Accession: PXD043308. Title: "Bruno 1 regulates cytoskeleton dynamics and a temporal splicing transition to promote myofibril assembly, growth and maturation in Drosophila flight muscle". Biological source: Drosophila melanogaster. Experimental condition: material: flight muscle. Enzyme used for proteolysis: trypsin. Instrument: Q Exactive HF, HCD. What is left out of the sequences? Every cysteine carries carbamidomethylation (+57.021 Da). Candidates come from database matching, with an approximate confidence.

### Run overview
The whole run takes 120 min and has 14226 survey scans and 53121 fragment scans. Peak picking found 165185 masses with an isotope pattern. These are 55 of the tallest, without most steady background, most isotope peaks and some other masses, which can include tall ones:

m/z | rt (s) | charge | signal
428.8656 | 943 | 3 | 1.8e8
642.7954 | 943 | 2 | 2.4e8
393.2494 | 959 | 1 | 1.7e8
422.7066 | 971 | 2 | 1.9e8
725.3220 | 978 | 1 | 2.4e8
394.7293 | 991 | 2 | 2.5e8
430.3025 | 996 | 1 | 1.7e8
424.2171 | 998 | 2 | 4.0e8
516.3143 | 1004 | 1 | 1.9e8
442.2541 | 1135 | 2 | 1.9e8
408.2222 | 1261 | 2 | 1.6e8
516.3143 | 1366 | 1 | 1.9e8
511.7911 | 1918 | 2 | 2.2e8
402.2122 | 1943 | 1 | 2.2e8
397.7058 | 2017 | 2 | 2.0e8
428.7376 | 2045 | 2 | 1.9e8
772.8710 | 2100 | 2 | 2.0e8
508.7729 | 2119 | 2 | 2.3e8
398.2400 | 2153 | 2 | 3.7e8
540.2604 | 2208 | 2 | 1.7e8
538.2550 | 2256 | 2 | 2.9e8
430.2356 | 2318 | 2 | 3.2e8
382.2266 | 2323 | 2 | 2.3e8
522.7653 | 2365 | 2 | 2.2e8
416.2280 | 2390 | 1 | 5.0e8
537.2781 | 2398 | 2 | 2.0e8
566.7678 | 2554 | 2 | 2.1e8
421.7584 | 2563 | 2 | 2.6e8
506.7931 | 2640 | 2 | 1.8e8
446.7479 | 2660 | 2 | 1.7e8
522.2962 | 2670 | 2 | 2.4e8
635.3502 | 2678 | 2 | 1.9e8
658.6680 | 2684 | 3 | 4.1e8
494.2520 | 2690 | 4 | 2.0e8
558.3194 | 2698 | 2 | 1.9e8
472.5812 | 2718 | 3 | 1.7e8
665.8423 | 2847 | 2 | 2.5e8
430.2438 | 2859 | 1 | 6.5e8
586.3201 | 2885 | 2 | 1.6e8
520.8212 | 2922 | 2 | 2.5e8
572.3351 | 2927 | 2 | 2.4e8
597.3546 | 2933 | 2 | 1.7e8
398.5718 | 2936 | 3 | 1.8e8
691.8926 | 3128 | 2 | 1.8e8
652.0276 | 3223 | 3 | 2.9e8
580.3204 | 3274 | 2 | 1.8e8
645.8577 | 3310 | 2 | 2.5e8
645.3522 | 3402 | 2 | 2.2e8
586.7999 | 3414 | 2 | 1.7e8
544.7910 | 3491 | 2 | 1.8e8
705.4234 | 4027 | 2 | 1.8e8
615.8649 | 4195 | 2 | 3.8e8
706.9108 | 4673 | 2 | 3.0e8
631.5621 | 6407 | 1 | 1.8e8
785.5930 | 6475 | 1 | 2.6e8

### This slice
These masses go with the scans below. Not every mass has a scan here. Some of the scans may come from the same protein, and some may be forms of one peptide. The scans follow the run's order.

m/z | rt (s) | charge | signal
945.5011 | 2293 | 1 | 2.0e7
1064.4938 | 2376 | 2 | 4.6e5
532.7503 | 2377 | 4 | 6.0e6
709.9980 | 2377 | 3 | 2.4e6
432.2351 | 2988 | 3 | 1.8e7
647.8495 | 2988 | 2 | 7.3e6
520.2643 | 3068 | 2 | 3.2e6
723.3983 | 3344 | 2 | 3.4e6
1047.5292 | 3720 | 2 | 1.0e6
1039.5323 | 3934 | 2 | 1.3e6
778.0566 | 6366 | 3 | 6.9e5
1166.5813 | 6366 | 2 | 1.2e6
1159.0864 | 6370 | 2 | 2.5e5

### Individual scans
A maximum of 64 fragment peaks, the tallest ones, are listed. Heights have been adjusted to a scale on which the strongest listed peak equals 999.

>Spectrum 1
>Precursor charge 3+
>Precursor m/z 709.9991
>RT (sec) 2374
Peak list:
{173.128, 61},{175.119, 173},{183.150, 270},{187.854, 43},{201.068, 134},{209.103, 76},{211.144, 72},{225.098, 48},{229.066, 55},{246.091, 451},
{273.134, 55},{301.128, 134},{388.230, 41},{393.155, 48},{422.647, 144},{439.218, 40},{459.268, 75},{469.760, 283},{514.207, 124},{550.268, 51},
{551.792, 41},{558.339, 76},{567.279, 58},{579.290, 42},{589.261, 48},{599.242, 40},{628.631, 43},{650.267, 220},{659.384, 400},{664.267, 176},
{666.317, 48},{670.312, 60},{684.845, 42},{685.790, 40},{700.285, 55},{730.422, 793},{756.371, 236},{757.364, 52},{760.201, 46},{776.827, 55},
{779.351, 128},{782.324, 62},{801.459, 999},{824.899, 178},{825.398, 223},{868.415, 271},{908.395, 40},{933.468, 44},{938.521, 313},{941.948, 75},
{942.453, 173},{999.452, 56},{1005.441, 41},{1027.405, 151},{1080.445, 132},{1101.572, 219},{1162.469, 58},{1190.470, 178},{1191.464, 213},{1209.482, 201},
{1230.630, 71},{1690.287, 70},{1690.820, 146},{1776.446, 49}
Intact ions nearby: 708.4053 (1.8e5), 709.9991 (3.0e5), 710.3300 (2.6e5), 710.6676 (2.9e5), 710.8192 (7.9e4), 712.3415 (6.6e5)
ID: MNFSHGSHEYHAATVANVR
Chance of being right: 99%
Could also be: none in contention
Source protein: Pyruvate kinase (Pyk, O62619)
Assigned peaks: 175.119 is y1, 209.103 is internal HA, 225.098 is internal SH, 229.066 is b2-NH3, 246.091 is b2, 273.134 is internal YH-CO, 301.128 is internal YH, 388.230 is y3, 393.155 is b3, 459.268 is y4, 469.760 is y9++, 514.207 is b9++, 558.339 is y5, 599.242 is b5-H2O, 659.384 is y6, 664.267 is b11++, 666.317 is y18+++, 730.422 is y7, 756.371 is y14++, 776.827 is b14-H2O++, 801.459 is y8, 824.899 is y15++, 825.398 is y15++ isotope, 868.415 is y16++, 938.521 is y9, 941.948 is y17++, 1027.405 is b9, 1101.572 is y10, 1162.469 is a10, 1190.470 is b10, 1191.464 is b10 isotope, 1230.630 is y11

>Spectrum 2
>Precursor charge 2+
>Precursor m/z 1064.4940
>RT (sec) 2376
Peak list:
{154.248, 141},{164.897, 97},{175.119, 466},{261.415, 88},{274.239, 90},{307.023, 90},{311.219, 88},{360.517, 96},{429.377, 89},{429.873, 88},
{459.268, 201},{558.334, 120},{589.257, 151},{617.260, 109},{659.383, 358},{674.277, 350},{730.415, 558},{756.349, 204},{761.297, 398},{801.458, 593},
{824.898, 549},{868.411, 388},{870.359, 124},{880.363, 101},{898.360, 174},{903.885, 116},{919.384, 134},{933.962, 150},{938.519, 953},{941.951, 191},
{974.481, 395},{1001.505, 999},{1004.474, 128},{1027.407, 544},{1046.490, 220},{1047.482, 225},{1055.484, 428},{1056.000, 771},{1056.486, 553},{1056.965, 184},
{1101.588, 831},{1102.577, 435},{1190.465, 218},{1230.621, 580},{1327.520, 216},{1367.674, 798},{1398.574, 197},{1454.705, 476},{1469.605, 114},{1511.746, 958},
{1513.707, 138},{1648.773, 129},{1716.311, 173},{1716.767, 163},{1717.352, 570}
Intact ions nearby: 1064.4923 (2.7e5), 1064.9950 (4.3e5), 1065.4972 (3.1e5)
Same neutral mass as scan 1, in a different charge state and at about the same time. The peaks in common include that scan's y7, y8, y9, y10, y11, y15++, y16++ and y17++.
ID: MNFSHGSHEYHAATVANVR
Chance of being right: 99%
Could also be: none in contention
Source protein: Pyruvate kinase (Pyk, O62619)
Assigned peaks: 175.119 is y1, 459.268 is y4, 558.334 is y5, 589.257 is a5, 617.260 is b5, 659.383 is y6, 674.277 is b6, 730.415 is y7, 761.297 is b7, 801.458 is y8, 824.898 is y15++, 868.411 is y16++, 880.363 is b8-H2O, 898.360 is b8, 919.384 is b17-NH3++, 938.519 is y9, 941.951 is y17++, 1027.407 is b9, 1055.484 is precursor-H2O++, 1101.588 is y10, 1190.465 is b10, 1230.621 is y11, 1327.520 is b11, 1367.674 is y12, 1398.574 is b12, 1454.705 is y13, 1469.605 is b13, 1511.746 is y14, 1648.773 is y15

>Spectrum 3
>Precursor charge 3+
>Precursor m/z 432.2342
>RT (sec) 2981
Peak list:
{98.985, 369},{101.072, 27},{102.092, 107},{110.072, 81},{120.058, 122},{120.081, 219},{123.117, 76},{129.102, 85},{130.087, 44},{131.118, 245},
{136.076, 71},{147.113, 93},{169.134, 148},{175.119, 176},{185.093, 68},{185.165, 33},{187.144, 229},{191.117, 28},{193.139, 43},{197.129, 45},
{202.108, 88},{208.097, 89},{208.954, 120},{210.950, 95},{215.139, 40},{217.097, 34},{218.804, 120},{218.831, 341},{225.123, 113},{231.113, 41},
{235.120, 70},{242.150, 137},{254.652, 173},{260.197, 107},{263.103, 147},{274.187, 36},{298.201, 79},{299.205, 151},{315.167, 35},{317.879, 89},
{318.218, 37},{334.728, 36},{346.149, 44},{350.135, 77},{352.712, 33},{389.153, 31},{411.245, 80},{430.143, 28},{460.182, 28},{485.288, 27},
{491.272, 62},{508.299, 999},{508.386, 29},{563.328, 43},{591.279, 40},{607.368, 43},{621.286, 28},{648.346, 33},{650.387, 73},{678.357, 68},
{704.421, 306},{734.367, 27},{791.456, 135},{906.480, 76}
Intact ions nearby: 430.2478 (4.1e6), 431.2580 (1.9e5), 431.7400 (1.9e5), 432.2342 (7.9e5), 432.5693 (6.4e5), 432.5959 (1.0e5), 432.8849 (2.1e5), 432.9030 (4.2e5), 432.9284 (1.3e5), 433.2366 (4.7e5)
ID: LQFDSPVPHVR
Chance of being right: 99%
Could also be: none in contention
Source protein: Pyruvate kinase (Pyk, O62619)
Assigned peaks: 101.072 is immonium Q, 110.072 is immonium H, 120.081 is immonium F, 175.119 is y1, 225.123 is b2-NH3, 242.150 is b2, 254.652 is y4++, 274.187 is y2, 350.135 is internal FDS, 352.712 is y6++, 411.245 is y3, 491.272 is y4-NH3, 508.299 is y4, 591.279 is b5, 607.368 is y5, 704.421 is y6, 791.456 is y7, 906.480 is y8

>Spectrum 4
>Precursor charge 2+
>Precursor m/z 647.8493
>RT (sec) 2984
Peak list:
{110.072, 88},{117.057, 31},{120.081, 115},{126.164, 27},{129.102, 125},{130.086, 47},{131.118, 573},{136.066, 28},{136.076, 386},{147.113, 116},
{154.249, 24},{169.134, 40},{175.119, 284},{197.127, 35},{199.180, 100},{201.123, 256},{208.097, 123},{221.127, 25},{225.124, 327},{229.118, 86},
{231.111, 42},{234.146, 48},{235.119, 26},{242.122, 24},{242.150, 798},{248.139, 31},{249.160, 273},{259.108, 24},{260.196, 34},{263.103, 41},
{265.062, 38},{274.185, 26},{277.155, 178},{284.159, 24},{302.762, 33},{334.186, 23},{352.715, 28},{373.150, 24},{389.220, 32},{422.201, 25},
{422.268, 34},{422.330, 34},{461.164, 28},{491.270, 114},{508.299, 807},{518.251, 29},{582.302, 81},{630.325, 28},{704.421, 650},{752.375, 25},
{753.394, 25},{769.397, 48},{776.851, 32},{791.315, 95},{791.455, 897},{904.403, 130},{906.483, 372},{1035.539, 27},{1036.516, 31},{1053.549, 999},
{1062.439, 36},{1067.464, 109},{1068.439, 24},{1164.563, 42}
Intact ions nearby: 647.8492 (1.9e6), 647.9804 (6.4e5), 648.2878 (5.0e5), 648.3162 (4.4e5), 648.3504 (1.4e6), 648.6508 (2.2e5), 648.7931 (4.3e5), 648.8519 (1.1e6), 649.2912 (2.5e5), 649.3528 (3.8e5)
The same neutral mass as scan 3, at another charge and at about the same time. Shared peaks include scan 3's b2, y1, y2, y4, y6, y6++, y7 and y8.
ID: LQFDSPVPHVR
Chance of being right: 99%
Could also be: none in contention
Source protein: Pyruvate kinase (Pyk, O62619)
Assigned peaks: 110.072 is immonium H, 120.081 is immonium F, 169.134 is internal PV-CO, 175.119 is y1, 197.127 is internal PV, 225.124 is b2-NH3, 235.119 is internal PH, 242.150 is b2, 263.103 is internal FD, 274.185 is y2, 284.159 is internal SPV, 334.186 is internal VPH, 352.715 is y6++, 389.220 is b3, 491.270 is y4-NH3, 508.299 is y4, 582.302 is y10-H2O++, 704.421 is y6, 769.397 is b7-H2O, 791.455 is y7, 906.483 is y8, 1035.539 is y9-H2O, 1036.516 is y9-NH3, 1053.549 is y9

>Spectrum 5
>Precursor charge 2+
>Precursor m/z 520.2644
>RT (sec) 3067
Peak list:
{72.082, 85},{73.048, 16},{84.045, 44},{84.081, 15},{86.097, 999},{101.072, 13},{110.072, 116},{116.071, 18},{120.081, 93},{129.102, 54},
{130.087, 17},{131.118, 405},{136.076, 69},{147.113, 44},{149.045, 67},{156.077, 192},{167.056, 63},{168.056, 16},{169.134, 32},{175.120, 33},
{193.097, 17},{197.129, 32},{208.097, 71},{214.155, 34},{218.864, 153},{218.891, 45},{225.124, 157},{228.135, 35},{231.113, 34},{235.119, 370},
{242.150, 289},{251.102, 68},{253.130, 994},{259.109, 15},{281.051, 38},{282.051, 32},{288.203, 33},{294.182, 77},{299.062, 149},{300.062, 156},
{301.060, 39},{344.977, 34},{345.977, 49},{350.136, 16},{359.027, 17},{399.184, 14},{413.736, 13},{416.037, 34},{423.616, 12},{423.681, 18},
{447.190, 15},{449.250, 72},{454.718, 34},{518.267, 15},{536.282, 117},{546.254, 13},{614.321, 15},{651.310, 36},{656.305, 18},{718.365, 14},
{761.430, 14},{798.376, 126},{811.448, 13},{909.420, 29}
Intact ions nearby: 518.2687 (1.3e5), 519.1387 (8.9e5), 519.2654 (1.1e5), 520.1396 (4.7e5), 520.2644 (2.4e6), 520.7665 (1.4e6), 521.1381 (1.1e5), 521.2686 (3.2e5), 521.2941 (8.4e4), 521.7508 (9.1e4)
Against scan 3, the neutral mass is about 255.17 Da lighter. Recurring here: scan 3's b2. Shifted by that mass: that scan's y3 to 156.077 (y1 here), y4 to 253.130 (y2 here), y6 to 449.250 (y4 here), y7 to 536.282 (y5 here), y8 to 651.310 (y6 here).
ID: LQFDSPVPH
Chance of being right: 99%
Could also be: none in contention
Source protein: Pyruvate kinase (Pyk, O62619)
Assigned peaks: 72.082 is immonium V, 84.045 is immonium Q-NH3, 86.097 is immonium L/I, 101.072 is immonium Q, 110.072 is immonium H, 120.081 is immonium F, 156.077 is y1, 169.134 is internal PV-CO, 197.129 is internal PV, 214.155 is a2, 225.124 is b2-NH3, 235.119 is y2-H2O, 242.150 is b2, 253.130 is y2, 294.182 is internal PVP, 350.136 is internal FDS, 447.190 is internal FDSP, 449.250 is y4, 454.718 is y8-H2O++, 518.267 is y5-H2O, 536.282 is y5, 651.310 is y6, 798.376 is y7

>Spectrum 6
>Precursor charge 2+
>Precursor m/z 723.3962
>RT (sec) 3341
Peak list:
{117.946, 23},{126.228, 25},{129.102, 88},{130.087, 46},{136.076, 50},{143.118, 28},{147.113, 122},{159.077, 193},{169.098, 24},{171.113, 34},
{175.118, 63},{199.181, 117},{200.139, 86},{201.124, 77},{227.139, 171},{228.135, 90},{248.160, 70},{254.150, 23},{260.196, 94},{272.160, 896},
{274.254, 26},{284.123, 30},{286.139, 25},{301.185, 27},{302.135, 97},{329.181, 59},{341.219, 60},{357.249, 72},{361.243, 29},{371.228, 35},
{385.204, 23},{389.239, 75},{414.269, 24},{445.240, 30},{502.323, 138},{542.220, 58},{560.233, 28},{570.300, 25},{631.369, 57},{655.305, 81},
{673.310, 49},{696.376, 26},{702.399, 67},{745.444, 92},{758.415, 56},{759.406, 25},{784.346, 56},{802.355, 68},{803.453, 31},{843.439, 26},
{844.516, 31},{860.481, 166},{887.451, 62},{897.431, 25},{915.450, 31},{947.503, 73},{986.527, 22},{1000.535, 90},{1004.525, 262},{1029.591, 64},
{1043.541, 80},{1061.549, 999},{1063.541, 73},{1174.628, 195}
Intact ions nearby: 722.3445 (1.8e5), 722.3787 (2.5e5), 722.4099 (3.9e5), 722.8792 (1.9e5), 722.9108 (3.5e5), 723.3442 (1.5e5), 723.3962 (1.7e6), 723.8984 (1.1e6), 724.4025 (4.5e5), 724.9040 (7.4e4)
ID: TGLIGGSGTAEIELK
Chance of being right: 99%
Could also be: none in contention
Source protein: Pyruvate kinase (Pyk, O62619)
Assigned peaks: 129.102 is y1-H2O, 130.087 is y1-NH3, 143.118 is internal GL-CO, 147.113 is y1, 159.077 is b2, 171.113 is internal GL, 228.135 is internal IGG, 254.150 is b3-H2O, 260.196 is y2, 272.160 is b3, 341.219 is internal GLIG, 371.228 is y3-H2O, 389.239 is y3, 502.323 is y4, 631.369 is y5, 702.399 is y6, 803.453 is y7, 843.439 is y8-NH3, 860.481 is y8, 947.503 is y9, 986.527 is y10-H2O, 1004.525 is y10, 1043.541 is y11-H2O, 1061.549 is y11, 1174.628 is y12
Likely co-fragmented peptide: VSDLGQVGEVVITK (2+, m/z 722.41): 248.160 is y2, 302.135 is b3, 361.243 is y3, 745.444 is y7, 844.516 is y8, 1029.591 is y10

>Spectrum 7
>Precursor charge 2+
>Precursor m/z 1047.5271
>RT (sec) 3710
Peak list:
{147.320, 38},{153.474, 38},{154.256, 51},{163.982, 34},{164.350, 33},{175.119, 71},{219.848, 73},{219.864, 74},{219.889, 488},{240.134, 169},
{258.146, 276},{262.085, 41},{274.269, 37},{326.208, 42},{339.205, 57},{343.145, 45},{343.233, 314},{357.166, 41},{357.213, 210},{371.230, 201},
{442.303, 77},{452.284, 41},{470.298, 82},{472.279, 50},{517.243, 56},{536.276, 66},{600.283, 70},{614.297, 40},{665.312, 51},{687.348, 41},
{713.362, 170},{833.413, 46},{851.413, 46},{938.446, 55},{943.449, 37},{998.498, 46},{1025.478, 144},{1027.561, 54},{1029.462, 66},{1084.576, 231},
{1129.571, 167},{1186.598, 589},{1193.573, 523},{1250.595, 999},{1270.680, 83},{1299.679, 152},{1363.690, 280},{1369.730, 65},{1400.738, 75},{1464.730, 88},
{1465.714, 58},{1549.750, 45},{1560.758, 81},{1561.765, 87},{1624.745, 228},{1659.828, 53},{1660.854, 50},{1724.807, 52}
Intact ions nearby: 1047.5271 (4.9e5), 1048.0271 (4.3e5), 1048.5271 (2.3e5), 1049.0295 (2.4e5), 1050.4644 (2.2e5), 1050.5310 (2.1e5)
ID: LSGIVCTIGPASSSVEM[Oxidation]LEK
Chance of being right: 99%
Could also be: none in contention
Source protein: Pyruvate kinase (Pyk, O62619)
Assigned peaks: 240.134 is b3-H2O, 258.146 is b3, 262.085 is internal CT, 339.205 is internal IGPA, 343.233 is a4, 357.213 is internal SGIV, 371.230 is b4, 442.303 is a5, 452.284 is b5-H2O, 470.298 is b5, 472.279 is y4-CH4SO, 536.276 is y4, 665.312 is y5, 713.362 is b7-H2O, 833.413 is y7-H2O, 851.413 is y7, 938.446 is y8, 1025.478 is y9, 1129.571 is y11-CH4SO, 1186.598 is y12-CH4SO, 1193.573 is y11, 1250.595 is y12, 1299.679 is y13-CH4SO, 1363.690 is y13, 1464.730 is y14, 1560.758 is y15-CH4SO, 1561.765 is y15-CH4SO isotope, 1624.745 is y15, 1659.828 is y16-CH4SO

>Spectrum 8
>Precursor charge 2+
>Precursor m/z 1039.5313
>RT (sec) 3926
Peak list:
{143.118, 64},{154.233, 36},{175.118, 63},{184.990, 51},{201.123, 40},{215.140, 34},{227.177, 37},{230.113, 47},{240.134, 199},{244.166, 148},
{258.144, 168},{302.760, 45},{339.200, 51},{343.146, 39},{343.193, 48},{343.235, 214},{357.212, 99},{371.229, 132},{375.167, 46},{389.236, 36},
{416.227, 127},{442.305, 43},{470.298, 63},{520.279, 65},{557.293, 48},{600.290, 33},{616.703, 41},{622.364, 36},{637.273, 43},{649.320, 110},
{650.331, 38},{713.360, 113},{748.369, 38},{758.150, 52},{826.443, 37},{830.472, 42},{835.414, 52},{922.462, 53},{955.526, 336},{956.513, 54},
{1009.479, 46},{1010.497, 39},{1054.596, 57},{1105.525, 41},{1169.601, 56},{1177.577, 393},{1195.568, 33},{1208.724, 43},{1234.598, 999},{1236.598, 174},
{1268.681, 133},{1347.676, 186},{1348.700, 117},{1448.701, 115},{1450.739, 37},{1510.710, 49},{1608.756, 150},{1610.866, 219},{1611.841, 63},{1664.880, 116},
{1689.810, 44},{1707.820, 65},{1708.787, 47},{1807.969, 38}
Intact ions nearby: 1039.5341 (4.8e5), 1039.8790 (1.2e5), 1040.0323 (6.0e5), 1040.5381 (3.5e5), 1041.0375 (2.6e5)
Compared with scan 7, this peptide measures about 15.99 Da lighter. The peaks in common include scan 7's b3, b4 and b5. Moved by the same mass: that scan's y4 to 520.279, y5 to 649.320, y7 to 835.414, y8 to 922.462, y9 to 1009.479.
ID: LSGIVCTIGPASSSVEMLEK
Chance of being right: 99%
Could also be: none in contention
Source protein: Pyruvate kinase (Pyk, O62619)
Assigned peaks: 201.123 is b2, 215.140 is internal TI, 240.134 is b3-H2O, 258.144 is b3, 339.200 is internal IGPA, 343.235 is a4, 357.212 is internal SGIV, 371.229 is b4, 375.167 is internal CTI, 389.236 is y3, 470.298 is b5, 520.279 is y4, 649.320 is y5, 713.360 is b7-H2O, 826.443 is b8-H2O, 835.414 is y7, 922.462 is y8, 1009.479 is y9, 1177.577 is y11, 1234.598 is y12, 1347.676 is y13, 1608.756 is y15, 1689.810 is b17, 1707.820 is y16

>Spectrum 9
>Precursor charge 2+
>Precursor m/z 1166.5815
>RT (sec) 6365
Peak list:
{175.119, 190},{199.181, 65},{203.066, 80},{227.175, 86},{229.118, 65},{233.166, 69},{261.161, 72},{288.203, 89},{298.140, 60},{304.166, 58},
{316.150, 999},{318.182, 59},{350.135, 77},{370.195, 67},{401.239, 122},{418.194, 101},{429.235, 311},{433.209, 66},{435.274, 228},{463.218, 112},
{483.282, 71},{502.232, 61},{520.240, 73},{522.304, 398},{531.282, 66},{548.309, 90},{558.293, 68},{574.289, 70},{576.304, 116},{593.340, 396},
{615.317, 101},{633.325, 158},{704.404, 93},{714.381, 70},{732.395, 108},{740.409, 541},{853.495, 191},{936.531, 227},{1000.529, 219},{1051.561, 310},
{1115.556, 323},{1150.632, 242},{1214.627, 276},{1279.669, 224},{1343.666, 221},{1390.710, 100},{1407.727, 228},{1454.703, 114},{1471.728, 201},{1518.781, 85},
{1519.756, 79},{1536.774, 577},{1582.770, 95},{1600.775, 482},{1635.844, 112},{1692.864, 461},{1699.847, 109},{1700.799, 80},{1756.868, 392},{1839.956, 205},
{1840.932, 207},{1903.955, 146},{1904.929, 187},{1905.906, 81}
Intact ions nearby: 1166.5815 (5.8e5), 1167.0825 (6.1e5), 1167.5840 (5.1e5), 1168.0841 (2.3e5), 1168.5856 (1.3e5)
ID: SDLLFGVEQEVDM[Oxidation]IFASFIR
Chance of being right: 99%
Could also be: none in contention
Source protein: Pyruvate kinase (Pyk, O62619)
Assigned peaks: 175.119 is y1, 199.181 is internal LL-CO, 203.066 is b2, 227.175 is internal LL, 229.118 is internal DL, 233.166 is internal LF-CO, 261.161 is internal LF, 288.203 is y2, 298.140 is b3-H2O, 304.166 is internal FGV, 316.150 is b3, 318.182 is internal LFG, 401.239 is a4, 429.235 is b4, 433.209 is internal FGVE, 435.274 is y3, 522.304 is y4, 548.309 is a5, 558.293 is b5-H2O, 576.304 is b5, 593.340 is y5, 615.317 is b6-H2O, 633.325 is b6, 704.404 is a7, 714.381 is b7-H2O, 732.395 is b7, 740.409 is y6, 853.495 is y7, 936.531 is y8-CH4SO, 1000.529 is y8, 1051.561 is y9-CH4SO, 1115.556 is y9, 1150.632 is y10-CH4SO, 1214.627 is y10, 1279.669 is y11-CH4SO, 1343.666 is y11, 1407.727 is y12-CH4SO, 1454.703 is y12-NH3, 1471.728 is y12, 1536.774 is y13-CH4SO, 1582.770 is y13-H2O, 1600.775 is y13, 1635.844 is y14-CH4SO, 1692.864 is y15-CH4SO, 1699.847 is y14, 1756.868 is y15

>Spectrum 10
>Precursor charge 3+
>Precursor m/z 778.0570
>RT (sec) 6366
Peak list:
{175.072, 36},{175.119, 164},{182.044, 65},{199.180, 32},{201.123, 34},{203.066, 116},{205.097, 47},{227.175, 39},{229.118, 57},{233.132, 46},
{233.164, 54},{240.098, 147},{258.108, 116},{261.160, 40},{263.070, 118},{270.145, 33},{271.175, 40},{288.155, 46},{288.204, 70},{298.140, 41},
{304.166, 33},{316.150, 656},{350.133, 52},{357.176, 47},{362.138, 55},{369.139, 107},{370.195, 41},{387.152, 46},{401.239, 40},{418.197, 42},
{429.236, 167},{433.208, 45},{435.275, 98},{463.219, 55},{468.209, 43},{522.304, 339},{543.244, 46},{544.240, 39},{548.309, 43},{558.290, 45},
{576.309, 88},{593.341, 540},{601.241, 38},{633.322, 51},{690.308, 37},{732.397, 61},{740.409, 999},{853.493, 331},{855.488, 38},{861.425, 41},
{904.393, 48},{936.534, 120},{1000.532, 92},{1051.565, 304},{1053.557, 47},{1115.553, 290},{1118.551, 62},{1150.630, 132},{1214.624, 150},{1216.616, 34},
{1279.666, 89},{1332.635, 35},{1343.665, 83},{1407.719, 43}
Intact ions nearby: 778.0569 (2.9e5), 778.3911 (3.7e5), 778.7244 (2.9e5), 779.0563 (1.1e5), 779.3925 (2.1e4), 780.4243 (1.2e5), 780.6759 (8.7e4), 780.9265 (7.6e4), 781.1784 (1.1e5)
The same neutral mass as scan 9, in a different charge state and at about the same time. The peaks in common include that scan's y4, y5, y6, y7, y8, y9, y10 and y11.
ID: SDLLFGVEQEVDM[Oxidation]IFASFIR
Chance of being right: 99%
Could also be: none in contention
Source protein: Pyruvate kinase (Pyk, O62619)
Assigned peaks: 175.072 is a2, 175.119 is y1, 199.180 is internal LL-CO, 201.123 is internal DL-CO, 203.066 is b2, 205.097 is internal FG, 227.175 is internal LL, 229.118 is internal DL, 233.164 is internal LF-CO, 240.098 is internal EQ-H2O, 258.108 is internal EQ, 261.160 is internal LF, 263.070 is internal DM[Oxidation], 271.175 is y2-NH3, 288.155 is a3, 288.204 is y2, 298.140 is b3-H2O, 304.166 is internal FGV, 316.150 is b3, 357.176 is internal VEQ, 362.138 is internal VDM[Oxidation], 369.139 is internal EQE-H2O, 387.152 is internal EQE, 401.239 is a4, 429.236 is b4, 433.208 is internal FGVE, 435.275 is y3, 522.304 is y4, 548.309 is a5, 576.309 is b5, 593.341 is y5, 633.322 is b6, 732.397 is b7, 740.409 is y6, 853.493 is y7, 861.425 is b8, 936.534 is y8-CH4SO, 1000.532 is y8, 1115.553 is y9, 1118.551 is b10, 1150.630 is y10-CH4SO, 1214.624 is y10, 1279.666 is y11-CH4SO, 1332.635 is b12, 1343.665 is y11, 1407.719 is y12-CH4SO

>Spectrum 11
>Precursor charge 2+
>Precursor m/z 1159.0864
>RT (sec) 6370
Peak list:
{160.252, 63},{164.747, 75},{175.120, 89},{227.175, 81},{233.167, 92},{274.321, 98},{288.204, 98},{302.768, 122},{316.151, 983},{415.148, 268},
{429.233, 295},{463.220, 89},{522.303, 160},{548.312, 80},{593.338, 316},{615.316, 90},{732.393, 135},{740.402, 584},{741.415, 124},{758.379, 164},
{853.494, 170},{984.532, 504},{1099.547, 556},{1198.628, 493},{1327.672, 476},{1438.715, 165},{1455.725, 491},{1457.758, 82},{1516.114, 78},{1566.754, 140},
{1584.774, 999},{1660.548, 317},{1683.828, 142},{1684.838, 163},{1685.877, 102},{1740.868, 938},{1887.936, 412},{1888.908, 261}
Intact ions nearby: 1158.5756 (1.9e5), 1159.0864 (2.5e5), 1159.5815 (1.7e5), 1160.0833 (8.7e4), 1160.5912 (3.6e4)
ID: SDLLFGVEQEVDMIFASFIR picked at isotope +1
Chance of being right: 99%
Could also be: none in contention
Source protein: Pyruvate kinase (Pyk, O62619)
Assigned peaks: 175.120 is y1, 227.175 is internal LL, 288.204 is y2, 316.151 is b3, 429.233 is b4, 522.303 is y4, 593.338 is y5, 615.316 is b6-H2O, 732.393 is b7, 740.402 is y6, 853.494 is y7, 984.532 is y8, 1099.547 is y9, 1198.628 is y10, 1327.672 is y11, 1438.715 is y12-NH3, 1455.725 is y12, 1566.754 is y13-H2O, 1584.774 is y13, 1683.828 is y14, 1684.838 is y14 isotope, 1740.868 is y15, 1887.936 is y16

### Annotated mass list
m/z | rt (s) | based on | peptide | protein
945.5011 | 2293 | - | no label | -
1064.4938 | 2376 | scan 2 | MNFSHGSHEYHAATVANVR | Pyk
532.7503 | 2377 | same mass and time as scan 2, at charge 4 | MNFSHGSHEYHAATVANVR | Pyk
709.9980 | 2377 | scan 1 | MNFSHGSHEYHAATVANVR | Pyk
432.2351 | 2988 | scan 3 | LQFDSPVPHVR | Pyk
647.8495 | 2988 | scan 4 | LQFDSPVPHVR | Pyk
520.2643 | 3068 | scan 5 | LQFDSPVPH | Pyk
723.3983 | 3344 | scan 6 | TGLIGGSGTAEIELK | Pyk
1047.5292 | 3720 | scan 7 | LSGIVCTIGPASSSVEM[Oxidation]LEK | Pyk
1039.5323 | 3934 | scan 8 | LSGIVCTIGPASSSVEMLEK | Pyk
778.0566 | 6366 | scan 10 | SDLLFGVEQEVDM[Oxidation]IFASFIR | Pyk
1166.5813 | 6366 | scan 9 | SDLLFGVEQEVDM[Oxidation]IFASFIR | Pyk
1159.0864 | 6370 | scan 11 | SDLLFGVEQEVDMIFASFIR picked at isotope +1 | Pyk

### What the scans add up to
- Scans 1, 2, 3, 4, 5, 6, 7, 8, 9, 10 and 11: 6 peptides of Pyruvate kinase (Pyk, O62619). These scans cover residues 36-66, 77-95, 124-138 and 230-249 of its 533 residues.